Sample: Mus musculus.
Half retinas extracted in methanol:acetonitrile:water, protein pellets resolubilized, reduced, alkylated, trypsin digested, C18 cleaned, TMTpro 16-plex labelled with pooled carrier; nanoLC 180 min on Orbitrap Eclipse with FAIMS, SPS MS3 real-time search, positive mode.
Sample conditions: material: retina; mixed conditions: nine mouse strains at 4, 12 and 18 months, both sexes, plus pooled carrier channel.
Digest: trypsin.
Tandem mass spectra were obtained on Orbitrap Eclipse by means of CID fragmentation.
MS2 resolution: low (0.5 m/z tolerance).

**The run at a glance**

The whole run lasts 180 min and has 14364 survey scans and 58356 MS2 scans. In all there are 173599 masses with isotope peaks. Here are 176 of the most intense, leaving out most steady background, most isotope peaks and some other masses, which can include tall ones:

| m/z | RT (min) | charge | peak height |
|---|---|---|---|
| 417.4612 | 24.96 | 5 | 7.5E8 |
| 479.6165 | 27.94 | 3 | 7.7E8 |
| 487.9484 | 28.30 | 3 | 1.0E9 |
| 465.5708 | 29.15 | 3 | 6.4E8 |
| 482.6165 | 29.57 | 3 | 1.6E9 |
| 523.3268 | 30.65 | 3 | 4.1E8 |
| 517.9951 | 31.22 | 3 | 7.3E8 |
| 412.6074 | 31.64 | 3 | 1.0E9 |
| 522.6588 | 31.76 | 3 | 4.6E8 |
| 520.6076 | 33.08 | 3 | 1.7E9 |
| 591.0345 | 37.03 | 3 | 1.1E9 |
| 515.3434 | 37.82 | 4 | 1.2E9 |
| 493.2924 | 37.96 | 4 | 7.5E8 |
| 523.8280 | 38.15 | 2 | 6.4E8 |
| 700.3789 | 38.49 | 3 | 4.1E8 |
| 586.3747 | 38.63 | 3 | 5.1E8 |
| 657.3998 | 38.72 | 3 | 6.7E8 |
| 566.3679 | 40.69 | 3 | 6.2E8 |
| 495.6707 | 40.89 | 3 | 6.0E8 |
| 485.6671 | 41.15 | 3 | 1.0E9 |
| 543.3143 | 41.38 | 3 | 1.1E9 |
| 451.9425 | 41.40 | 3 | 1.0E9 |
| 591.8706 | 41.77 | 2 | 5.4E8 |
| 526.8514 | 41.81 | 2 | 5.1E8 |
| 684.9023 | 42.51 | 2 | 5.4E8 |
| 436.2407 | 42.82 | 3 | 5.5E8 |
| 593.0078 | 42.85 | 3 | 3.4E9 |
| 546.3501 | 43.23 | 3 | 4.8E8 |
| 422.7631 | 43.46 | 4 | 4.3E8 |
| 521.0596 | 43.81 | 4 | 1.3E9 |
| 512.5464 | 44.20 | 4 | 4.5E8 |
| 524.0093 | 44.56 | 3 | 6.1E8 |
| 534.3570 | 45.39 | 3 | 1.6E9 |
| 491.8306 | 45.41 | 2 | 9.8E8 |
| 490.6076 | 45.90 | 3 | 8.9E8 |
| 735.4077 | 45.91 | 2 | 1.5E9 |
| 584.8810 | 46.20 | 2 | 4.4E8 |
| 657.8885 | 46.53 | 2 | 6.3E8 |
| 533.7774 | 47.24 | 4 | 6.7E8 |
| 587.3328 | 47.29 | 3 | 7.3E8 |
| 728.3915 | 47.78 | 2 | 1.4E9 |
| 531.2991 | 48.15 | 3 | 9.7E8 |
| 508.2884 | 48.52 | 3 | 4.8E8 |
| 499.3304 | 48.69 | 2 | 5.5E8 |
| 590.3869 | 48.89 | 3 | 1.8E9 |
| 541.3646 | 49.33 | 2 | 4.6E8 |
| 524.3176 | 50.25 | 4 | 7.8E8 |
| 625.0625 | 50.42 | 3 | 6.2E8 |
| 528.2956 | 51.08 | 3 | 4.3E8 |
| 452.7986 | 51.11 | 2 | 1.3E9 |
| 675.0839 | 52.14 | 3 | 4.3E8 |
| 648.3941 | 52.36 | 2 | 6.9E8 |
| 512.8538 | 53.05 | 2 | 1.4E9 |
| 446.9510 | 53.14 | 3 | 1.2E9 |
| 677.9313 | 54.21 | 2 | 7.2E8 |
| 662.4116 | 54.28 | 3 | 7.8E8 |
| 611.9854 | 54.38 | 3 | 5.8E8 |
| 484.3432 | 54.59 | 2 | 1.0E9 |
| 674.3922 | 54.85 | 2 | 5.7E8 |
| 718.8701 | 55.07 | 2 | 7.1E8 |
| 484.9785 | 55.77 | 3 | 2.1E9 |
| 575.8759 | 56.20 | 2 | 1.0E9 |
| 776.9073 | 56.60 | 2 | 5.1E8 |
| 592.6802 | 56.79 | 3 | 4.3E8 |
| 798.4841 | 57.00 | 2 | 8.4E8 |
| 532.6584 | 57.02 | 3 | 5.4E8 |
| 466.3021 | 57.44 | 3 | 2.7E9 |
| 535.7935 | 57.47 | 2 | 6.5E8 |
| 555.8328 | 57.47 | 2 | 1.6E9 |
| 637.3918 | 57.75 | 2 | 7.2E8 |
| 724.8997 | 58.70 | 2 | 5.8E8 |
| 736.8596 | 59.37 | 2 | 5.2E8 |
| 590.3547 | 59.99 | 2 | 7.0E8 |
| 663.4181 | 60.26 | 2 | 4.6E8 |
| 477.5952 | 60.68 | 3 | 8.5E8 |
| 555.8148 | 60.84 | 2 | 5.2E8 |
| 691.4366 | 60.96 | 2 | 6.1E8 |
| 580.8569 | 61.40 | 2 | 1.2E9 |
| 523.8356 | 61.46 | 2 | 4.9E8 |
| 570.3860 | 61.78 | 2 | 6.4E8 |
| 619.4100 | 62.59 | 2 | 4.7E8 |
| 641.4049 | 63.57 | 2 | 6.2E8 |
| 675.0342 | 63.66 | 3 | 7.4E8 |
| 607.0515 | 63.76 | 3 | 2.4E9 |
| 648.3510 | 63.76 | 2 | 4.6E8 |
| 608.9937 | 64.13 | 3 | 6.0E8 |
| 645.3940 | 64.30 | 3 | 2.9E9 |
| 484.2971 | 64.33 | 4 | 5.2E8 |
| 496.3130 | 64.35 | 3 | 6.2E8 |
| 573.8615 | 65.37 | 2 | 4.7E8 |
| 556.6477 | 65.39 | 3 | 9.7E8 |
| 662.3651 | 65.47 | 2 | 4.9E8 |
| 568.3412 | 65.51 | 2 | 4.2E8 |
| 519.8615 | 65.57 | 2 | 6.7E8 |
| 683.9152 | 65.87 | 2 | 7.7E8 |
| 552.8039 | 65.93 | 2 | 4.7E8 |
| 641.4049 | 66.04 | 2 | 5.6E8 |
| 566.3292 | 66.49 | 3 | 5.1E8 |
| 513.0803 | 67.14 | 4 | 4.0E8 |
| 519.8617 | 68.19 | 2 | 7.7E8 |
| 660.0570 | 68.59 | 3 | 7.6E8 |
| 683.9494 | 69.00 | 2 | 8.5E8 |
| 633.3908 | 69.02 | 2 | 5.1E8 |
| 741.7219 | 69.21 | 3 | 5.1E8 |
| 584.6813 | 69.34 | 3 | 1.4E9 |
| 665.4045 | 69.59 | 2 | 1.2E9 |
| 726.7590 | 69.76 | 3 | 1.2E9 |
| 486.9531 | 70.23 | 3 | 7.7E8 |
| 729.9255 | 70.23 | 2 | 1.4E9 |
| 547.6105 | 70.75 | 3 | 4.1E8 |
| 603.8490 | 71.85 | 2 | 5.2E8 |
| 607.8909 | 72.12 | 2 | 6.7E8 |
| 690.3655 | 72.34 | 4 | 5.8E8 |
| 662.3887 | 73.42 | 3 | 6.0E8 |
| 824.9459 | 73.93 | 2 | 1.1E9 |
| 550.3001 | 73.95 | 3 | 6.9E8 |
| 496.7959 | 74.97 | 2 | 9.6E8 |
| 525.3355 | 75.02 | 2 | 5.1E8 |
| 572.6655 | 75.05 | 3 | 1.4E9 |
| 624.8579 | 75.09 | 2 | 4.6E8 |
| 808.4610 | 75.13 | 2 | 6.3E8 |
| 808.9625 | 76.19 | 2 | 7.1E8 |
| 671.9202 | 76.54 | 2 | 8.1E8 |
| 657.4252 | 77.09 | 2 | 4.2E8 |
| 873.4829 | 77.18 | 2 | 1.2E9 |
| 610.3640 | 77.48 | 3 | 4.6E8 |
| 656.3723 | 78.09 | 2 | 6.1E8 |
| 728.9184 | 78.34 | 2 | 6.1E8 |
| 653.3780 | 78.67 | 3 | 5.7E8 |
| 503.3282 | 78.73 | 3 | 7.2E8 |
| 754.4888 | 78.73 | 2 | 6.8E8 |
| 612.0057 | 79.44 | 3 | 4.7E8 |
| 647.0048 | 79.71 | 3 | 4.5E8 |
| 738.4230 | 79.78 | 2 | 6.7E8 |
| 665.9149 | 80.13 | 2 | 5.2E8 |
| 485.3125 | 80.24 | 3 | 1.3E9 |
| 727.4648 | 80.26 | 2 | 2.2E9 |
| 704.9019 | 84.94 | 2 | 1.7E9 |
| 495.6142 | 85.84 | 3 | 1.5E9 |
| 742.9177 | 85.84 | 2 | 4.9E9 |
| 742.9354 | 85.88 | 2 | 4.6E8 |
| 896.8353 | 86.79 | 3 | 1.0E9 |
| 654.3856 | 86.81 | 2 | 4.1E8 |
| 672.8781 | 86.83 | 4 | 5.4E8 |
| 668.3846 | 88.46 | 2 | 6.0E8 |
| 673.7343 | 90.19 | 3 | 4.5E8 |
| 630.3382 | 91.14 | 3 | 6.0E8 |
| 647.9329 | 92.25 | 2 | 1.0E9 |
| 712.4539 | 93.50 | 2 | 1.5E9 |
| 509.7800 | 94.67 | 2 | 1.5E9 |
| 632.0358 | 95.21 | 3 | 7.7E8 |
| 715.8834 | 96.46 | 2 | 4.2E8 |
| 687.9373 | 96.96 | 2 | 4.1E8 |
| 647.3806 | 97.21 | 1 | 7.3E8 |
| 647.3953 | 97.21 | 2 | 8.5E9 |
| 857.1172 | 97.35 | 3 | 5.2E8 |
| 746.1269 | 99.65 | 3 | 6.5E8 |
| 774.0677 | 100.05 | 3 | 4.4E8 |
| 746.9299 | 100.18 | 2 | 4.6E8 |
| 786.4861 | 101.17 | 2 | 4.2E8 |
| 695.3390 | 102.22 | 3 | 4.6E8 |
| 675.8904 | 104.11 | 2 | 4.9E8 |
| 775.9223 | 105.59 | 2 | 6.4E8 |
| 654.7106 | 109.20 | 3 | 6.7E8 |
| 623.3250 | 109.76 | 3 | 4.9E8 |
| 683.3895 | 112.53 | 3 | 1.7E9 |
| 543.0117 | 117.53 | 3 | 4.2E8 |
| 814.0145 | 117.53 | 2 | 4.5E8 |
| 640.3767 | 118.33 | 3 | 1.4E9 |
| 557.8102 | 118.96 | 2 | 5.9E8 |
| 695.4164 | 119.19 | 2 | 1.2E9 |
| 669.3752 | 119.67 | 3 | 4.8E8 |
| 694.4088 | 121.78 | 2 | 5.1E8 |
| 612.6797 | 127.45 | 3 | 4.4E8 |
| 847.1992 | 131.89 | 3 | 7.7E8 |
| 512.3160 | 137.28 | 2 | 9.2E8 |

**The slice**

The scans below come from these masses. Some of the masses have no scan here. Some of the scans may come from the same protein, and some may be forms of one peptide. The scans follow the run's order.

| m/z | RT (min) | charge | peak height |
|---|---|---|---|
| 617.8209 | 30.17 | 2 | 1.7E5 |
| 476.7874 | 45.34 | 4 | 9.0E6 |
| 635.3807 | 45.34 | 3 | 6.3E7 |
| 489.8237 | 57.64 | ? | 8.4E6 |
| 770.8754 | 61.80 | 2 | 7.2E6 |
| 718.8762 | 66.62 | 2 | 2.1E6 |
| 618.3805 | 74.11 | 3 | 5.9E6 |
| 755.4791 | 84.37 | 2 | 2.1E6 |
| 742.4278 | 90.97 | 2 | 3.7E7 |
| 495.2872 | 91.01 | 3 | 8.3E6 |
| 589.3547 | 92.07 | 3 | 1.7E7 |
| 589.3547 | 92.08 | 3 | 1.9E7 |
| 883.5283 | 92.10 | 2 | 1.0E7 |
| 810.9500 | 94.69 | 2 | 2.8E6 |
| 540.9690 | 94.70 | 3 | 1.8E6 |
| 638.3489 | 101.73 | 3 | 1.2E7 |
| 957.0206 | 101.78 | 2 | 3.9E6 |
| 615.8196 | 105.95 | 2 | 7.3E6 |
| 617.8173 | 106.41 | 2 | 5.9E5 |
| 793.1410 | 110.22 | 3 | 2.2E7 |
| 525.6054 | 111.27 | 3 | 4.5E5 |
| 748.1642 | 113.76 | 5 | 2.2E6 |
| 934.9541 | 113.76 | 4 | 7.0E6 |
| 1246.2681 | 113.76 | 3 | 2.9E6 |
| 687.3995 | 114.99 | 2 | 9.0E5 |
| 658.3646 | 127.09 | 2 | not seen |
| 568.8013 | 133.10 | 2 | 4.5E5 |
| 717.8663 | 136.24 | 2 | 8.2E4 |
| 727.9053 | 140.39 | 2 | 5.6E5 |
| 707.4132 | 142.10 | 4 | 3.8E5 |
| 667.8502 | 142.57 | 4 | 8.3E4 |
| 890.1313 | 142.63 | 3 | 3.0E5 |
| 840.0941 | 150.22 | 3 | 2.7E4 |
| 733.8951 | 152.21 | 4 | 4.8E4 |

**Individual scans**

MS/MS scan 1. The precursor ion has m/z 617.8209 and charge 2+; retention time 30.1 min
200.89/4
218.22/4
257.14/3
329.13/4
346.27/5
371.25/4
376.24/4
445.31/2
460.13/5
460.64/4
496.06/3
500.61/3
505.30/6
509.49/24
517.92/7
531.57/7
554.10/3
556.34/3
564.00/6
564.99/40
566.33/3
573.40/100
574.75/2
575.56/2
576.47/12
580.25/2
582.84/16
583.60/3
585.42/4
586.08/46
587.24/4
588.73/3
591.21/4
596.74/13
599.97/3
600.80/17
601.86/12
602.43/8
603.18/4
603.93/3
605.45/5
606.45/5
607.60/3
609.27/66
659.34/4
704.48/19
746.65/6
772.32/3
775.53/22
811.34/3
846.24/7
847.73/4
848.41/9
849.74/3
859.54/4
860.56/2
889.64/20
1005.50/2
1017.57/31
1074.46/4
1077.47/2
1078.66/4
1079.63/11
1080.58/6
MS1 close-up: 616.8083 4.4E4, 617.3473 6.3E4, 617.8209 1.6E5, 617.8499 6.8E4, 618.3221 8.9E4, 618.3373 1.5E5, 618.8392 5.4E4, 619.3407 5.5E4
Peptide matches:
* [TMTpro]-AEAQANQQA (0.99)
From: Adapter Sh3bgrl (Sh3bgrl, Q9JJU8)
Ions assigned:
- 218.22: y2
- 346.27: y3
- 376.24: b1
- 505.30: b2
- 576.47: b3
- 609.27: precursor-18^2
- 659.34: y6
- 704.48: b4
- 775.53: b5
- 859.54: y8
- 860.56: y8 iso1
- 889.64: b6
- 1017.57: b7

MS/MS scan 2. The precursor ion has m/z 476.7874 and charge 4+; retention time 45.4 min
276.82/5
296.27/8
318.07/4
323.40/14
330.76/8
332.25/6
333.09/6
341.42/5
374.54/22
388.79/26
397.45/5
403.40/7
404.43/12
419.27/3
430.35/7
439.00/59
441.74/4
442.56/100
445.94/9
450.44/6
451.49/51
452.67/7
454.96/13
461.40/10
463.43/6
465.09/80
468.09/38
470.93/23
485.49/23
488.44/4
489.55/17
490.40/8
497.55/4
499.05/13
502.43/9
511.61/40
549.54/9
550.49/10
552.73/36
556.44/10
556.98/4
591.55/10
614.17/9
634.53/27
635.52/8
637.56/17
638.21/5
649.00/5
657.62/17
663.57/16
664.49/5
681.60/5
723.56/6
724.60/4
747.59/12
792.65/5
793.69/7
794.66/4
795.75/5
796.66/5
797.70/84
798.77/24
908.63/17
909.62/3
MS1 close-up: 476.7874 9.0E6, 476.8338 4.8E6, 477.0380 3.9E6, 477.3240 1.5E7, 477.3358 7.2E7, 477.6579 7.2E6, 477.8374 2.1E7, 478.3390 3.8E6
Peptide matches:
* [TMTpro]-NATSDDIK[TMTpro]K[TMTpro] (0.99)
From: DnaJ homolog subfamily C member 5 (Dnajc5, P60904)
Ions assigned:
- 330.76: b4-18^2
- 419.27: b1
- 439.00: y6^3
- 442.56: y2^2
- 445.94: b6-18^2
- 451.49: y1
- 452.67: y1 iso1
- 454.96: b6^2
- 499.05: y3^2
- 502.43: b7-18^2
- 511.61: b7^2
- 556.44: y4^2
- 614.17: y5^2
- 657.62: y6^2
- 908.63: b6
- 909.62: b6 iso1

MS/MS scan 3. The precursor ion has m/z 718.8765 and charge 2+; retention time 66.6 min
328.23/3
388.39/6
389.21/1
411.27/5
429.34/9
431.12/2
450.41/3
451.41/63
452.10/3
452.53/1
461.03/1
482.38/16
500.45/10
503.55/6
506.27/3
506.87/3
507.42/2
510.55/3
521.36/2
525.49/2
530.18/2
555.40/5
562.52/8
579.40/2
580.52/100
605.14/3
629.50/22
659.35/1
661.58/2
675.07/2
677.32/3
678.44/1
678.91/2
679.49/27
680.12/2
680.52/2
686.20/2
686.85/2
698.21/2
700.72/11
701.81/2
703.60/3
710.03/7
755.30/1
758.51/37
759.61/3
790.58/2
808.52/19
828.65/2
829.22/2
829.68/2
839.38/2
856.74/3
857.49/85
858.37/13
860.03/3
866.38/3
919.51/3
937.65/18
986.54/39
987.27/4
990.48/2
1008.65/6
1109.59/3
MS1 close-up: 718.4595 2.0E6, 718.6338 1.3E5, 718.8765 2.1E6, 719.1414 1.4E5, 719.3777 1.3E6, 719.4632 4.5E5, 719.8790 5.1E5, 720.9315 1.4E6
Peptide matches:
* [Acetyl]-GEVTAEEVEK[TMTpro] (0.99)
From: Rod cGMP-specific 3',5'-cyclic phosphodiesterase subunit alpha (Pde6a, P27664)
Ions assigned:
- 328.23: b3
- 411.27: b4-18
- 429.34: b4
- 451.41: y1
- 482.38: b5-18
- 500.45: b5
- 555.40: y7^2
- 562.52: y2-18
- 580.52: y2
- 605.14: y8^2
- 629.50: b6
- 661.58: y3-18
- 679.49: y3
- 710.03: precursor-18^2
- 758.51: b7
- 759.61: b7 iso1
- 808.52: y4
- 857.49: b8
- 858.37: b8 iso1
- 919.51: y5-18
- 937.65: y5
- 986.54: b9
- 1008.65: y6

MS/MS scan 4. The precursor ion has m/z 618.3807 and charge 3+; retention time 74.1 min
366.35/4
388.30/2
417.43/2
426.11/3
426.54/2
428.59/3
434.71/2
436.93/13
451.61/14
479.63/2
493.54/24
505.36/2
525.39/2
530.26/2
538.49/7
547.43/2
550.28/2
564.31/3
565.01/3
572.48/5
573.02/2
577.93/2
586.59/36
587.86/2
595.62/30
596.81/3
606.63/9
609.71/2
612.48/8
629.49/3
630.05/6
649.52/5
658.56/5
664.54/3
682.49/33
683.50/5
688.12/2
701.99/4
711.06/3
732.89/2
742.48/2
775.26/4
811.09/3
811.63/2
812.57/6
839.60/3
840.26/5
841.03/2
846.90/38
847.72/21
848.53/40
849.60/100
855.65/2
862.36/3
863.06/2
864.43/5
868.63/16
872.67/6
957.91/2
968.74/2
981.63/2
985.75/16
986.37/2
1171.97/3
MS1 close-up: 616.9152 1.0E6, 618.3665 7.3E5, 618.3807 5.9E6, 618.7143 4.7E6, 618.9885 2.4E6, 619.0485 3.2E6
Peptide matches:
* [TMTpro]-RGQILLWSGSK[TMTpro] (0.99)
From: Rod cGMP-specific 3',5'-cyclic phosphodiesterase subunit alpha (Pde6a, P27664)
Ions assigned:
- 436.93: b5^2
- 451.61: y1
- 493.54: b6^2
- 538.49: y2
- 586.59: b7^2
- 595.62: y3
- 596.81: y3 iso1
- 629.49: b3-17
- 630.05: b8^2
- 658.56: b9^2
- 664.54: y4-18
- 682.49: y4
- 683.50: y4 iso1
- 701.99: b10^2
- 868.63: y5
- 872.67: b5
- 968.74: b6-17
- 981.63: y6
- 985.75: b6
- 1171.97: b7

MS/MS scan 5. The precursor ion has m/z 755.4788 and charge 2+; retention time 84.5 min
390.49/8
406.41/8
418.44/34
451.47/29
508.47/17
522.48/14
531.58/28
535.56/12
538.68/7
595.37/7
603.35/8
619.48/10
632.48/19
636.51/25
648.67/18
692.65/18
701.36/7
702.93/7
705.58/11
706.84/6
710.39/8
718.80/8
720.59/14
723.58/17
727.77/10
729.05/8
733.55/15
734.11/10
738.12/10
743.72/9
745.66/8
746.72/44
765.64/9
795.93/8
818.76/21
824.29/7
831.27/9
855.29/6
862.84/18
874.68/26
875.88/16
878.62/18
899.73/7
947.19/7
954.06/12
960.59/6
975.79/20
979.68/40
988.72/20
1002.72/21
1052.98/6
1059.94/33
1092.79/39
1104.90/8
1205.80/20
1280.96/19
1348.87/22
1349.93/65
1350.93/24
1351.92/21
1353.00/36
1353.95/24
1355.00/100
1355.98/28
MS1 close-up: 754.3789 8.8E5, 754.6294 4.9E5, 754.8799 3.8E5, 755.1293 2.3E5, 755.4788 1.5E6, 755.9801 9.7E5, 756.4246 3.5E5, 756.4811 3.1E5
Peptide matches:
* [TMTpro]-TELGLGIAK[TMTpro] (0.95)
From: Sphingomyelin phosphodiesterase 2 (Smpd2, O70572)
Ions assigned:
- 406.41: b1
- 451.47: y1
- 522.48: y2
- 535.56: b2
- 692.65: y4
- 705.58: b4
- 746.72: precursor-18^2
- 818.76: b5
- 975.79: y7
- 988.72: b7
- 1059.94: b8
- 1104.90: y8

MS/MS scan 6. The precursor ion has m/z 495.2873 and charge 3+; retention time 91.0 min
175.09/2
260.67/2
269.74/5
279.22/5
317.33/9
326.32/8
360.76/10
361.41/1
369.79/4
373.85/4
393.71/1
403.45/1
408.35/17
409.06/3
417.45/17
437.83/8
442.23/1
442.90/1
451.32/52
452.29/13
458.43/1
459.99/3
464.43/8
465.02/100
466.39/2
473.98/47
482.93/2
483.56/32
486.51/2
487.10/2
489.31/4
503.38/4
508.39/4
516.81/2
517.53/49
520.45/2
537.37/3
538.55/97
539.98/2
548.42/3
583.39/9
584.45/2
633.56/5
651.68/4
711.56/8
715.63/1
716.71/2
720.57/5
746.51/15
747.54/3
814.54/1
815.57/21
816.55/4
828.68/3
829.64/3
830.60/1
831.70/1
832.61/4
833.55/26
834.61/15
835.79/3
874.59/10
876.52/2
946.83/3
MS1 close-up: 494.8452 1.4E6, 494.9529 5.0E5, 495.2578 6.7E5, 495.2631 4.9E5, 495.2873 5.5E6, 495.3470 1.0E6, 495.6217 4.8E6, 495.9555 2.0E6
Peptide matches:
* [TMTpro]-FMYSLSK[TMTpro] (0.99)
From: Rod cGMP-specific 3',5'-cyclic phosphodiesterase subunit alpha (Pde6a, P27664)
Ions assigned:
- 269.74: y2^2
- 326.32: y3^2
- 360.76: y4-18^2
- 369.79: y4^2
- 408.35: b4-18^2
- 417.45: b4^2
- 451.32: y1 or y5^2
- 465.02: b5-18^2
- 473.98: b5^2
- 516.81: y6^2
- 517.53: b6^2
- 520.45: y2-18
- 538.55: y2
- 583.39: b2
- 584.45: b2 iso1
- 633.56: y3-18
- 651.68: y3
- 720.57: y4-18
- 746.51: b3
- 747.54: b3 iso1
- 815.57: b4-18
- 816.55: b4-18 iso1
- 833.55: b4
- 834.61: b4 iso1

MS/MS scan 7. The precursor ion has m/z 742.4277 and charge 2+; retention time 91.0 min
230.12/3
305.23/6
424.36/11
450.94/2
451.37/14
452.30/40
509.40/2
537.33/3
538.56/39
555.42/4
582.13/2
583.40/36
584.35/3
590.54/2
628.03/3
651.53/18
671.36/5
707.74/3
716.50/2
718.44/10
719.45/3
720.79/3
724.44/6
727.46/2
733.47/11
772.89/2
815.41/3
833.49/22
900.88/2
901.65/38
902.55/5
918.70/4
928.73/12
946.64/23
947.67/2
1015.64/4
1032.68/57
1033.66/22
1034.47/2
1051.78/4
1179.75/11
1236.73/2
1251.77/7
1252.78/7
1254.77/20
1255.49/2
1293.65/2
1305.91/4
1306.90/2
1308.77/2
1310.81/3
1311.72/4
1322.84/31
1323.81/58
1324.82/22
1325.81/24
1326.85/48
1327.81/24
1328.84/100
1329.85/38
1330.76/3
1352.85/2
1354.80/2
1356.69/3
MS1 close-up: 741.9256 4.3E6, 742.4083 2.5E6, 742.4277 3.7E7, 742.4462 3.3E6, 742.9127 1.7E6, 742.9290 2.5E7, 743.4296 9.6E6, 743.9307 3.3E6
Same neutral mass as scan 6, at another charge and at about the same time. Shared peaks include that scan's b2, b4, y2 and y3.
Peptide matches:
* [TMTpro]-FMYSLSK[TMTpro] (0.95)
From: Rod cGMP-specific 3',5'-cyclic phosphodiesterase subunit alpha (Pde6a, P27664)
Ions assigned:
- 424.36: a1
- 451.37: y1
- 452.30: b1
- 538.56: y2
- 555.42: a2
- 583.40: b2
- 584.35: b2 iso1
- 651.53: y3
- 718.44: a3
- 733.47: precursor-18^2
- 815.41: b4-18
- 833.49: b4
- 901.65: y5
- 902.55: y5 iso1
- 928.73: b5-18
- 946.64: b5
- 947.67: b5 iso1
- 1032.68: y6
- 1033.66: b6
- 1034.47: b6 iso1

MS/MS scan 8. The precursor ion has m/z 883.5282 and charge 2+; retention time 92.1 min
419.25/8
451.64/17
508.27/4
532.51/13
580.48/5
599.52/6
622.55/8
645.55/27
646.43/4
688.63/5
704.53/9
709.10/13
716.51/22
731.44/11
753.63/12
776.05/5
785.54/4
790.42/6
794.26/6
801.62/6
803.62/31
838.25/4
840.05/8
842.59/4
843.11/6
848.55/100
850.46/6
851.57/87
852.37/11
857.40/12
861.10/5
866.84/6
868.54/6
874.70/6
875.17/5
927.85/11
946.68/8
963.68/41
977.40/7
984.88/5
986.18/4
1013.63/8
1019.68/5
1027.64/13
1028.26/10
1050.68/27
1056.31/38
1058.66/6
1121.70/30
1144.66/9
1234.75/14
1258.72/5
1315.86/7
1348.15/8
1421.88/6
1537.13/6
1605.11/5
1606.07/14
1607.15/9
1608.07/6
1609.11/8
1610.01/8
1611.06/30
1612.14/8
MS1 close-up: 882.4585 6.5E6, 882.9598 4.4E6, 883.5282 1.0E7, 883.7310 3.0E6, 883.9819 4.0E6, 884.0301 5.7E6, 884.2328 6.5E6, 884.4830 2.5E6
Peptide matches:
* [TMTpro]-NILASPIMNGK[TMTpro] (0.99)
From: Rod cGMP-specific 3',5'-cyclic phosphodiesterase subunit alpha (Pde6a, P27664)
Ions assigned:
- 419.25: b1
- 451.64: y1
- 508.27: y2
- 532.51: b2
- 622.55: y3
- 645.55: b3
- 646.43: b3 iso1
- 688.63: a4
- 716.51: b4
- 753.63: y4
- 785.54: b5-18
- 803.62: b5
- 874.70: precursor-18^2
- 946.68: y6-17
- 963.68: y6
- 1013.63: b7
- 1050.68: y7
- 1121.70: y8
- 1144.66: b8
- 1234.75: y9
- 1258.72: b9
- 1315.86: b10

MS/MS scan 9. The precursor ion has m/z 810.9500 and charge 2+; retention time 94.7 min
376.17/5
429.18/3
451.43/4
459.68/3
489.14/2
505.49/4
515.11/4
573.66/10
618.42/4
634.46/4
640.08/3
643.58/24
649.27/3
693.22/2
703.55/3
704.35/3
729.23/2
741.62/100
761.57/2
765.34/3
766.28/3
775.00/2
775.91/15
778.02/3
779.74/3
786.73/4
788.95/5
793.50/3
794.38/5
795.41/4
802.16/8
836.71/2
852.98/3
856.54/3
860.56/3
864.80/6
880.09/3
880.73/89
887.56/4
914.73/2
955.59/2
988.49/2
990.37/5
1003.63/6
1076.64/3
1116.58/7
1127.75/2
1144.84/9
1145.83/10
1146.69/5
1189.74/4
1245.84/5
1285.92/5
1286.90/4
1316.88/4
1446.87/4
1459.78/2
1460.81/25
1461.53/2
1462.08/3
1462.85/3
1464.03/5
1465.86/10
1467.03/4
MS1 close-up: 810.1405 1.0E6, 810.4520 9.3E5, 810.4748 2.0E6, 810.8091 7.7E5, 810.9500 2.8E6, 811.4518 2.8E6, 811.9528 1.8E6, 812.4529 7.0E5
Peptide matches:
* [TMTpro]-AELFDPVIQER (0.99)
From: Creatine kinase U-type, mitochondrial (Ckmt1, P30275)
Ions assigned:
- 505.49: b2
- 618.42: b3
- 741.62: y6
- 802.16: precursor-18^2
- 856.54: y7
- 880.73: b5
- 1003.63: y8
- 1076.64: b7
- 1189.74: b8
- 1245.84: y10
- 1446.87: b10

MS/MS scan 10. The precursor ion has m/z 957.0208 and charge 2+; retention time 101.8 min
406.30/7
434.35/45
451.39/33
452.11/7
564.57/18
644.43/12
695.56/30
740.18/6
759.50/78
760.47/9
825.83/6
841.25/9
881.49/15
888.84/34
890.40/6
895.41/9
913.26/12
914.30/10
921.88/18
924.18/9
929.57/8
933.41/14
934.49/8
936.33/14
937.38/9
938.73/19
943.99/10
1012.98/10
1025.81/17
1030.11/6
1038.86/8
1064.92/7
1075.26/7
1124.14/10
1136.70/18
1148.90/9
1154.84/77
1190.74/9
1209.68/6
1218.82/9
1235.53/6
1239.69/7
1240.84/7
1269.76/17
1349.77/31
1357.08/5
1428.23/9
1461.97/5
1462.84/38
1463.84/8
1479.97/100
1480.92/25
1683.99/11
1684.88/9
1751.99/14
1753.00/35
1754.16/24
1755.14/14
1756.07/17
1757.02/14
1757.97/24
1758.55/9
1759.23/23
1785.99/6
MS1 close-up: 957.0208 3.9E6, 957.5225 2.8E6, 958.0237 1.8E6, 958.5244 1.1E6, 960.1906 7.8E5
Peptide matches:
* [TMTpro]-EPLDESGWMIK[TMTpro] (0.99)
From: Rod cGMP-specific 3',5'-cyclic phosphodiesterase subunit alpha (Pde6a, P27664)
Ions assigned:
- 406.30: a1
- 434.35: b1
- 451.39: y1
- 564.57: y2
- 644.43: b3
- 695.56: y3
- 759.50: b4
- 760.47: b4 iso1
- 881.49: y4
- 938.73: y5
- 1025.81: y6
- 1136.70: y7-18
- 1154.84: y7
- 1190.74: a8
- 1218.82: b8
- 1269.76: y8
- 1349.77: b9
- 1461.97: y10-18
- 1462.84: b10
- 1463.84: b10 iso1
- 1479.97: y10
- 1480.92: y10 iso1

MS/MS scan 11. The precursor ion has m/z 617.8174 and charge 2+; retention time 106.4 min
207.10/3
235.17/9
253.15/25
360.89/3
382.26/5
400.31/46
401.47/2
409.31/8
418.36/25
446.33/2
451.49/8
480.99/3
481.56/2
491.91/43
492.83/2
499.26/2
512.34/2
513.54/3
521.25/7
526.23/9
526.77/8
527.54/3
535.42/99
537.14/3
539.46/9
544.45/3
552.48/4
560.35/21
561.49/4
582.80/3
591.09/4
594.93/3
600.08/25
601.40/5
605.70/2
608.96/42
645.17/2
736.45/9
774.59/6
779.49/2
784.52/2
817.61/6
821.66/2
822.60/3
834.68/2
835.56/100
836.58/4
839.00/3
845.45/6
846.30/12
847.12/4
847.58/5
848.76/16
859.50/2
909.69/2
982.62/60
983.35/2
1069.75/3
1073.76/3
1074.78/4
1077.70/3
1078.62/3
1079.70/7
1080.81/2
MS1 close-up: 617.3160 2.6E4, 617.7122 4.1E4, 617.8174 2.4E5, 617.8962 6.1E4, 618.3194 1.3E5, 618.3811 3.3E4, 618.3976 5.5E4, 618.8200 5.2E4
Peptide matches:
* [TMTpro]-ESNTVFSF (0.99)
From: SH3 domain-binding glutamic acid-rich-like protein 2 (Sh3bgrl2, Q8BG73)
Ions assigned:
- 235.17: y2-18
- 253.15: y2
- 382.26: y3-18
- 400.31: y3
- 401.47: y3 iso1
- 499.26: y4
- 521.25: b2
- 608.96: precursor-18^2
- 736.45: b4
- 817.61: b5-18
- 835.56: b5
- 836.58: b5 iso1
- 982.62: b6
- 1069.75: b7

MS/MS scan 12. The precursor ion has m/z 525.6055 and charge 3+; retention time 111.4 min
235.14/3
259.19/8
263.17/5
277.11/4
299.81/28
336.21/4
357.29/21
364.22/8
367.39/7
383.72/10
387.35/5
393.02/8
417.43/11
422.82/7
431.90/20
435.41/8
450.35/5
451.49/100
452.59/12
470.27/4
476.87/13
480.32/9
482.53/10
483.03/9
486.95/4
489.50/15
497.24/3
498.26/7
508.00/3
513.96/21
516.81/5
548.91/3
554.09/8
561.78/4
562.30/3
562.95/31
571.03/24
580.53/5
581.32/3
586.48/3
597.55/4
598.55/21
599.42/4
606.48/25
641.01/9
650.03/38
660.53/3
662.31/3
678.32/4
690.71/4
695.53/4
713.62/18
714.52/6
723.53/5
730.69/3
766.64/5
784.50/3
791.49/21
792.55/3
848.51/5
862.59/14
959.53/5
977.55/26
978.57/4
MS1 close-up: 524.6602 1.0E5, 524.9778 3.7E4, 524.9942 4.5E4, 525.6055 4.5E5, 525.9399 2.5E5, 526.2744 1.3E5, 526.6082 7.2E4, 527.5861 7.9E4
Peptide matches:
* [Acetyl]-SFSADQIADFK[TMTpro] (0.99)
From: Isoform MLC3 of Myosin light chain 1/3, skeletal muscle isoform (Myl1, P05977-2) (or a close relative)
Ions assigned:
- 259.19: b2-18
- 299.81: y2^2
- 336.21: a3
- 357.29: y3^2
- 364.22: b3
- 387.35: b7-18^2
- 393.02: y4^2
- 431.90: b8^2
- 435.41: b4
- 451.49: y1
- 452.59: y1 iso1
- 480.32: b9-18^2
- 489.50: b9^2
- 554.09: b10-18^2
- 562.95: b10^2
- 571.03: y7^2
- 580.53: y2-18
- 598.55: y2
- 599.42: y2 iso1
- 606.48: y8^2
- 641.01: y9-18^2
- 650.03: y9^2
- 678.32: b6
- 695.53: y3-18
- 713.62: y3
- 723.53: y10^2
- 766.64: y4-18
- 784.50: y4
- 791.49: b7
- 792.55: b7 iso1
- 862.59: b8
- 959.53: b9-18
- 977.55: b9
- 978.57: b9 iso1

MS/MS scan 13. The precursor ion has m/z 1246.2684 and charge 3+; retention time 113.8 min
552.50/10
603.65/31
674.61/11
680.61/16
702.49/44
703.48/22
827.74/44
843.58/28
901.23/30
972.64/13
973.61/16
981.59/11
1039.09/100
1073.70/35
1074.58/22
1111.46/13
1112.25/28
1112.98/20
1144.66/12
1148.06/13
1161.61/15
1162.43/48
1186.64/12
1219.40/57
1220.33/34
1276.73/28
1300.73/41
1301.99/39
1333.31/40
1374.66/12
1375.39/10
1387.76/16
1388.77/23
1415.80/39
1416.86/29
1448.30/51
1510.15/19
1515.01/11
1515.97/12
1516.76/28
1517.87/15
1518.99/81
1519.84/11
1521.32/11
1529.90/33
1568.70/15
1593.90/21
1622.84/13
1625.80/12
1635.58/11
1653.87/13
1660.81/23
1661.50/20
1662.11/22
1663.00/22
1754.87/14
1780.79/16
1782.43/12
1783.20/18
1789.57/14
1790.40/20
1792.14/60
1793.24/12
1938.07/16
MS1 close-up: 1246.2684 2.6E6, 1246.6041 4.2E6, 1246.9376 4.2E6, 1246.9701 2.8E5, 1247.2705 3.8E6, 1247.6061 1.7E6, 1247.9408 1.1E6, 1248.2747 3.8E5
Peptide matches:
* [TMTpro]-IANVPNTEEDEHFC[Carbamidomethyl]DFVDNLTEYQTK[TMTpro] (0.99)
From: Rod cGMP-specific 3',5'-cyclic phosphodiesterase subunit alpha (Pde6a, P27664)
Ions assigned:
- 552.50: y2
- 680.61: y3
- 702.49: b4
- 703.48: b4 iso1
- 827.74: b12^2
- 843.58: y4
- 901.23: b13^2
- 972.64: y5
- 1073.70: y6
- 1074.58: y6 iso1
- 1112.25: b16^2
- 1161.61: b17^2
- 1186.64: y7
- 1219.40: b18^2
- 1300.73: y8
- 1387.76: b10
- 1415.80: y9
- 1416.86: y9 iso1
- 1516.76: b11
- 1517.87: b11 iso1
- 1653.87: b12

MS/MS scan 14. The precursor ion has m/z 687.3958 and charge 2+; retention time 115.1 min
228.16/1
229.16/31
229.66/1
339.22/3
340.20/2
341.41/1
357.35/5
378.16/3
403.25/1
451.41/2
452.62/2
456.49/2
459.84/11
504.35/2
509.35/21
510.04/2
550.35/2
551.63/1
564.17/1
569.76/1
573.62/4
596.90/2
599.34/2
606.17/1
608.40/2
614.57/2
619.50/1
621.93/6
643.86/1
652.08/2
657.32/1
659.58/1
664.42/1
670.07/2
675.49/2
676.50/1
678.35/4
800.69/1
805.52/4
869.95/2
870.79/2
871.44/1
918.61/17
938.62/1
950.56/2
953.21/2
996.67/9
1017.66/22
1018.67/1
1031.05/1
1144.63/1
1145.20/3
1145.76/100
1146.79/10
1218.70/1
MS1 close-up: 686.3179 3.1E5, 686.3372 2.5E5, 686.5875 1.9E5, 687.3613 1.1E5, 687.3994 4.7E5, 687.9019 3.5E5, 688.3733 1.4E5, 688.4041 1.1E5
Peptide matches:
* [TMTpro]-ELEEIVQPI (0.99)
From: Endoplasmic reticulum chaperone BiP (Hspa5, P20029)
Ions assigned:
- 229.16: y2
- 339.22: y3-18
- 357.35: y3
- 456.49: y4
- 678.35: precursor-18^2
- 805.52: b4
- 918.61: b5
- 1017.66: b6
- 1018.67: b6 iso1
- 1145.76: b7
- 1146.79: b7 iso1

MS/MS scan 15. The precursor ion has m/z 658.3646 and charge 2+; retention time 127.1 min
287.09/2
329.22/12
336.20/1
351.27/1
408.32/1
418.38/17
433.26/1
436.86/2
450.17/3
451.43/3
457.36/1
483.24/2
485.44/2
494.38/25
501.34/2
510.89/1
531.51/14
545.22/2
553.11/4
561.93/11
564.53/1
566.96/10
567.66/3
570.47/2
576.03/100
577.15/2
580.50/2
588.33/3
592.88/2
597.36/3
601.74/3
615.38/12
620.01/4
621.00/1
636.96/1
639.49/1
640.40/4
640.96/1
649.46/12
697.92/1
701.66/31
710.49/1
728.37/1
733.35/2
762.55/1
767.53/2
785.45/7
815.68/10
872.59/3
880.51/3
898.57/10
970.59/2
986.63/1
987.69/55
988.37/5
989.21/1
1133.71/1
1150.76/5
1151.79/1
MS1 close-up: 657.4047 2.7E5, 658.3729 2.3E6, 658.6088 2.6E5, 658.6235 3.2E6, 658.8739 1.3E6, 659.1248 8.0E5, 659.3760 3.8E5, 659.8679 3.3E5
Peptide matches:
* [TMTpro]-IIGINGDYF (0.99)
From: T-complex protein 1 subunit alpha (Tcp1, P11983)
Ions assigned:
- 329.22: y2
- 418.38: b1
- 501.34: y4
- 531.51: b2
- 570.47: b3-18
- 597.36: y5-18
- 615.38: y5
- 649.46: precursor-18^2
- 701.66: b4
- 785.45: y7
- 815.68: b5
- 872.59: b6
- 880.51: y8-18
- 898.57: y8
- 970.59: b7-17
- 987.69: b7
- 1150.76: b8
- 1151.79: b8 iso1

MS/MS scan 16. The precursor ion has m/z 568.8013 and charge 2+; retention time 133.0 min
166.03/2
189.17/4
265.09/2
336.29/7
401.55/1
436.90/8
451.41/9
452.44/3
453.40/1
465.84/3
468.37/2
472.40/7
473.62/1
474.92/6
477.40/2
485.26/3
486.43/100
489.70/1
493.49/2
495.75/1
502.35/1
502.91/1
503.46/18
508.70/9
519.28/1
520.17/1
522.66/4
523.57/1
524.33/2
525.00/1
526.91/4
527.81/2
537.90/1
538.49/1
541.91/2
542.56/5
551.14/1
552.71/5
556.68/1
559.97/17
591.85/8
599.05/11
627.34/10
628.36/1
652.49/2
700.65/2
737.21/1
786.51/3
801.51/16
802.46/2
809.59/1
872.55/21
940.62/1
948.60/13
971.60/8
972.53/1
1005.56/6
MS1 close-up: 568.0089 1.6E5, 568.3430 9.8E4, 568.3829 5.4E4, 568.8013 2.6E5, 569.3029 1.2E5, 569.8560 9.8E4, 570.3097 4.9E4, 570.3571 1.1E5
Peptide matches:
* [TMTpro]-FFTGDVF (0.90)
From: SUMO-activating enzyme subunit 1 (Sae1, Q9R1T2)
Ions assigned:
- 166.03: y1
- 559.97: precursor-18^2
- 872.55: b5
- 971.60: b6
- 972.53: b6 iso1

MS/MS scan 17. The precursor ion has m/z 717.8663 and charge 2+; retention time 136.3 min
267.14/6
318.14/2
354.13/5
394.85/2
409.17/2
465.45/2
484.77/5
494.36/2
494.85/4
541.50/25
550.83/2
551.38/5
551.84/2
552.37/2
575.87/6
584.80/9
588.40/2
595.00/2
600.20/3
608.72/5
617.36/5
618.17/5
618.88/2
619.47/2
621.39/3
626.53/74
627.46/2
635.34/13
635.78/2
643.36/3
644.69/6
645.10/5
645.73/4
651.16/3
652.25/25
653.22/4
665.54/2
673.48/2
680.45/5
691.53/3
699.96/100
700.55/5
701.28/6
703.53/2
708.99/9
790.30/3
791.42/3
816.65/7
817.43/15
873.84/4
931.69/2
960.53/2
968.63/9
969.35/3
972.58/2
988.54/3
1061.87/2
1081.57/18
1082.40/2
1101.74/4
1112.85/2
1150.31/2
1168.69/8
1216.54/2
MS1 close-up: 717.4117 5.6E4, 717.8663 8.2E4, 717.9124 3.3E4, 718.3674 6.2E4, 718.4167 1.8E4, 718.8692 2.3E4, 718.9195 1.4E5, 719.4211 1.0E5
Peptide matches:
* [TMTpro]-TAMSSWLSTF (0.75)
From: Late secretory pathway protein AVL9 homolog (Avl9, Q80U56), if the peptide is right
Ions assigned:
- 267.14: y2
- 354.13: y3
- 635.34: y5-18
- 708.99: precursor-18^2
- 968.63: b6
- 1081.57: b7
- 1082.40: b7 iso1
- 1168.69: b8

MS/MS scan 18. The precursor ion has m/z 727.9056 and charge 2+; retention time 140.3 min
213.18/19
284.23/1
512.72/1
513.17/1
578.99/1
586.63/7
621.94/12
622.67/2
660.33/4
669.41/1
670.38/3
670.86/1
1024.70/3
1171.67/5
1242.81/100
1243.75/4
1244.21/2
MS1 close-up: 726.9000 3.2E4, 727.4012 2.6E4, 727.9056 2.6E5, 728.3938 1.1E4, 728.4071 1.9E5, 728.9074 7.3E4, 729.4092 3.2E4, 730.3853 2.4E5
Peptide matches:
* [TMTpro]-FMVQTIFAPP (0.90)
From: Vesicle-associated membrane protein-associated protein A (Vapa, Q9WV55)
Ions assigned:
- 213.18: y2
- 284.23: y3
- 621.94: b8^2
- 1024.70: b6
- 1171.67: b7
- 1242.81: b8
- 1243.75: b8 iso1

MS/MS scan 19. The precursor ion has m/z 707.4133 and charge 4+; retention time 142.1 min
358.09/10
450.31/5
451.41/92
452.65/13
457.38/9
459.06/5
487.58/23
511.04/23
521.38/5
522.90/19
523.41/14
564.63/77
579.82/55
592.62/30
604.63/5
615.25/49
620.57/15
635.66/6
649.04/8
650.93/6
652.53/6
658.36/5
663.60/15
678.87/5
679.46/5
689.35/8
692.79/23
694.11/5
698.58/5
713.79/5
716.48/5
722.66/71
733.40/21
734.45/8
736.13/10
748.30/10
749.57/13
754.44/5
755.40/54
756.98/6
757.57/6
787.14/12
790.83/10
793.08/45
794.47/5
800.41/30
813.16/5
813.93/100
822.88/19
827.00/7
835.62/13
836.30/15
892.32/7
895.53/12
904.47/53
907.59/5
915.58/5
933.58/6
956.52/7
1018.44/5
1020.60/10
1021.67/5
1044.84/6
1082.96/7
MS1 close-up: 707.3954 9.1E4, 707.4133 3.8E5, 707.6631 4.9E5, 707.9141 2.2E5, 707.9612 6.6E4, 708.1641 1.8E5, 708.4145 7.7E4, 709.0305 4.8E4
Peptide matches:
* [TMTpro]-LVAGSLAGAIAQSSIYPMEVLK[TMTpro] (0.99)
From: Mitochondrial adenyl nucleotide antiporter SLC25A25 (Slc25a25, A2ASZ8)
Ions assigned:
- 451.41: y1
- 487.58: b8^2
- 511.04: y6^2
- 564.63: y2
- 592.62: y7^2
- 615.25: b11^2
- 649.04: y8^2
- 663.60: y3
- 692.79: y9^2
- 722.66: b13^2
- 736.13: y10^2
- 800.41: y11^2
- 822.88: b15^2
- 835.62: y12^2
- 892.32: y13^2
- 904.47: b16^2
- 1020.60: y6
- 1021.67: y6 iso1
- 1044.84: b9

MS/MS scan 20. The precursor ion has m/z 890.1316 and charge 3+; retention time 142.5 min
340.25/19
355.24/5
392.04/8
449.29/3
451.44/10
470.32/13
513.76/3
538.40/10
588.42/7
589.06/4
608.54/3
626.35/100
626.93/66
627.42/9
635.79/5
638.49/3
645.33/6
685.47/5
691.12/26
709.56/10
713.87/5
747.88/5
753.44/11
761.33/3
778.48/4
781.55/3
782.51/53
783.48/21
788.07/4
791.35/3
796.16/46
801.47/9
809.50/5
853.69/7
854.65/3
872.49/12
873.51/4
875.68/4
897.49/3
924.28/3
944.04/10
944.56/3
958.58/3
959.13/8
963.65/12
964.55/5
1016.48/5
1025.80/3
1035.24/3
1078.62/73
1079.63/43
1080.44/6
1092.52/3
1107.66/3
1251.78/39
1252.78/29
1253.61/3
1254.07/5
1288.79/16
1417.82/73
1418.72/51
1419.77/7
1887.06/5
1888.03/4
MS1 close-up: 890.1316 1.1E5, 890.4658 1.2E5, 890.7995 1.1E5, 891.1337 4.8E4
Peptide matches:
* [TMTpro]-WFDPLDPLEPEQDPFSK[TMTpro] (0.99)
From: Signal-induced proliferation-associated 1-like protein 3 (Sipa1l3, G3X9J0)
Ions assigned:
- 392.04: y4^2
- 449.29: y5^2
- 451.44: y1
- 538.40: y2
- 626.35: y8^2
- 638.49: b2
- 685.47: y3
- 691.12: y9^2
- 709.56: b9^2
- 753.44: b3
- 782.51: y4
- 783.48: y4 iso1
- 796.16: y11^2
- 853.69: y12^2
- 897.49: y5
- 944.04: b13^2
- 958.58: y14^2
- 963.65: b5
- 964.55: b5 iso1
- 1078.62: b6
- 1079.63: b6 iso1
- 1251.78: y8
- 1252.78: y8 iso1
- 1288.79: b8
- 1417.82: b9
- 1418.72: b9 iso1
- 1887.06: b13
- 1888.03: b13 iso1

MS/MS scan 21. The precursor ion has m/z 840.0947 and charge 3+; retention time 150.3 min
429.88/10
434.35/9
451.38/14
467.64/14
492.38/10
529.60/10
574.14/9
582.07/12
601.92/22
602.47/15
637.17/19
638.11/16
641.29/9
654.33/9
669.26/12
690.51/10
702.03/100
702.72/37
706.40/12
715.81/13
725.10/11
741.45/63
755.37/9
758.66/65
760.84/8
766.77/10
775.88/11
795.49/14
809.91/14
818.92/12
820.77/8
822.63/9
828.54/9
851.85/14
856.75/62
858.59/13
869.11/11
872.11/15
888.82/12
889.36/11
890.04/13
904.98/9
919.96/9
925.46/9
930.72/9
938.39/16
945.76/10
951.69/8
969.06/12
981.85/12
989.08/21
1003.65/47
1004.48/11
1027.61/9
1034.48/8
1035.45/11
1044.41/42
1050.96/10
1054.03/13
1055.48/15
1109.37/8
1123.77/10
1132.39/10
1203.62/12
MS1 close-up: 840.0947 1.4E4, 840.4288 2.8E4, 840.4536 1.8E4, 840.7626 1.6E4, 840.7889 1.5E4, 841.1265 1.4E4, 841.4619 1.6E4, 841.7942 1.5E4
Relative to scan 9, the neutral mass is about 897.38 Da heavier. Recurring here: that scan's y6, y7 and y8.
Peptide matches:
* [TMTpro]-EETYEVFAELFDPVIQER (0.90)
From: Creatine kinase U-type, mitochondrial (Ckmt1, P30275)
Ions assigned:
- 434.35: b1
- 702.03: b9^2
- 741.45: y6
- 758.66: b10^2
- 856.75: y7
- 1003.65: y8
- 1004.48: y8 iso1
- 1044.41: b15^2
- 1055.48: b6

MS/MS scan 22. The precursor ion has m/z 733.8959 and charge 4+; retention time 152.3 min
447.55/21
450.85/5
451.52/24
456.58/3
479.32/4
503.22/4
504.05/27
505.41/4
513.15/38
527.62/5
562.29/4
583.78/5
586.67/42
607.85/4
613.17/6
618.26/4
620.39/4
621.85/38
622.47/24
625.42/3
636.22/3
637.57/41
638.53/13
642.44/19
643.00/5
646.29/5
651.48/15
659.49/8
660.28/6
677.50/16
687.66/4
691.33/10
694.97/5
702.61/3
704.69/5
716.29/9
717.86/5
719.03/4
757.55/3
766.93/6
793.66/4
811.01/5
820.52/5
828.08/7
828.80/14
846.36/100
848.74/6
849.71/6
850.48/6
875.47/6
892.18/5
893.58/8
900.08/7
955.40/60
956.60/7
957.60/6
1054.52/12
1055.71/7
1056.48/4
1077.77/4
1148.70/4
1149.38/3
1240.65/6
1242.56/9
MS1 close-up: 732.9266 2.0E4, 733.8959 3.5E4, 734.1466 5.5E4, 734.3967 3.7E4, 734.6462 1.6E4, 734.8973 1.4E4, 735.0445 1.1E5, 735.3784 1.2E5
Peptide matches:
* [TMTpro]-FMVQTIFAPPNISDMEAVWK[TMTpro] (0.90)
From: Vesicle-associated membrane protein-associated protein A (Vapa, Q9WV55)
Ions assigned:
- 451.52: y1
- 513.15: b6^2
- 586.67: b7^2
- 637.57: y2
- 638.53: y2 iso1
- 846.36: y12^2
- 893.58: b5-18
- 955.40: y14^2
- 1054.52: b16-18^2

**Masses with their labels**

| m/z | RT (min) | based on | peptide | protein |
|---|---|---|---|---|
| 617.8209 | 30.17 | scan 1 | [TMTpro]-AEAQANQQA | Sh3bgrl |
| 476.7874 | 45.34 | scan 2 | [TMTpro]-NATSDDIK[TMTpro]K[TMTpro] | Dnajc5 |
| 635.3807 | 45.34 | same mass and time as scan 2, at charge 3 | [TMTpro]-NATSDDIK[TMTpro]K[TMTpro] | Dnajc5 |
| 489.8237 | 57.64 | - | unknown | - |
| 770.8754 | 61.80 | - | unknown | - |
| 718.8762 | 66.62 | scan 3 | [Acetyl]-GEVTAEEVEK[TMTpro] | Pde6a |
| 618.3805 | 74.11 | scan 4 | [TMTpro]-RGQILLWSGSK[TMTpro] | Pde6a |
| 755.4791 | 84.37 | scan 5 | [TMTpro]-TELGLGIAK[TMTpro] | Smpd2 |
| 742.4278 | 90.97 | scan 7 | [TMTpro]-FMYSLSK[TMTpro] | Pde6a |
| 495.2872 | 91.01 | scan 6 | [TMTpro]-FMYSLSK[TMTpro] | Pde6a |
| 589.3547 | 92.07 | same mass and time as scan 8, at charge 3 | [TMTpro]-NILASPIMNGK[TMTpro] | Pde6a |
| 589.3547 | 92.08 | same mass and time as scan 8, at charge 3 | [TMTpro]-NILASPIMNGK[TMTpro] | Pde6a |
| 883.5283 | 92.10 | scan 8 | [TMTpro]-NILASPIMNGK[TMTpro] | Pde6a |
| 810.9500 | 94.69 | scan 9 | [TMTpro]-AELFDPVIQER | Ckmt1 |
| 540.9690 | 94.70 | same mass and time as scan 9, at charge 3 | [TMTpro]-AELFDPVIQER | Ckmt1 |
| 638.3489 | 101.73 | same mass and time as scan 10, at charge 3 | [TMTpro]-EPLDESGWMIK[TMTpro] | Pde6a |
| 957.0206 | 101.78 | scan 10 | [TMTpro]-EPLDESGWMIK[TMTpro] | Pde6a |
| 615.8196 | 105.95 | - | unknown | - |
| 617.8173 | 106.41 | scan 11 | [TMTpro]-ESNTVFSF | Sh3bgrl2 |
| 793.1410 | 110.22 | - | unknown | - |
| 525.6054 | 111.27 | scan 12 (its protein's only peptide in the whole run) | [Acetyl]-SFSADQIADFK[TMTpro] | Myl1 (or a close relative) (rests on one peptide) |
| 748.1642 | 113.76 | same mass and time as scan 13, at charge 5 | [TMTpro]-IANVPNTEEDEHFC[Carbamidomethyl]DFVDNLTEYQTK[TMTpro] | Pde6a |
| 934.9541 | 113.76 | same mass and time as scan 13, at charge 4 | [TMTpro]-IANVPNTEEDEHFC[Carbamidomethyl]DFVDNLTEYQTK[TMTpro] | Pde6a |
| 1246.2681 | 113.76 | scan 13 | [TMTpro]-IANVPNTEEDEHFC[Carbamidomethyl]DFVDNLTEYQTK[TMTpro] | Pde6a |
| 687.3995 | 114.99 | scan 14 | [TMTpro]-ELEEIVQPI | Hspa5 |
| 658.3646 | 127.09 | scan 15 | [TMTpro]-IIGINGDYF | Tcp1 |
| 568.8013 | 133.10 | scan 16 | [TMTpro]-FFTGDVF | Sae1 |
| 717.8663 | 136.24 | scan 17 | [TMTpro]-TAMSSWLSTF (uncertain) | Avl9, if the peptide is right |
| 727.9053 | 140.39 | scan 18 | [TMTpro]-FMVQTIFAPP | Vapa |
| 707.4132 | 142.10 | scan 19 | [TMTpro]-LVAGSLAGAIAQSSIYPMEVLK[TMTpro] | Slc25a25 |
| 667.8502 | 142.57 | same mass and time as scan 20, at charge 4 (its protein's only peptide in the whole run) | [TMTpro]-WFDPLDPLEPEQDPFSK[TMTpro] | Sipa1l3 (rests on one peptide) |
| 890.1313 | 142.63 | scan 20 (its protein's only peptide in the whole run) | [TMTpro]-WFDPLDPLEPEQDPFSK[TMTpro] | Sipa1l3 (rests on one peptide) |
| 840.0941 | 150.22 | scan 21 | [TMTpro]-EETYEVFAELFDPVIQER | Ckmt1 |
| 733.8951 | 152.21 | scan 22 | [TMTpro]-FMVQTIFAPPNISDMEAVWK[TMTpro] | Vapa |

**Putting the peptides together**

- Scans 3, 4, 6, 7, 8, 10 and 13: 6 peptides of Rod cGMP-specific 3',5'-cyclic phosphodiesterase subunit alpha (Pde6a, P27664). These scans cover residues 2-11, 150-186, 237-247, 373-383 and 545-551 of its 859 residues.
- Scans 9 and 21: 2 peptides of Creatine kinase U-type, mitochondrial (Ckmt1, P30275). These scans cover residues 113-130 of its 418 residues.
- Scans 18 and 22: 2 peptides of Vesicle-associated membrane protein-associated protein A (Vapa, Q9WV55). These scans cover residues 95-114 of its 249 residues.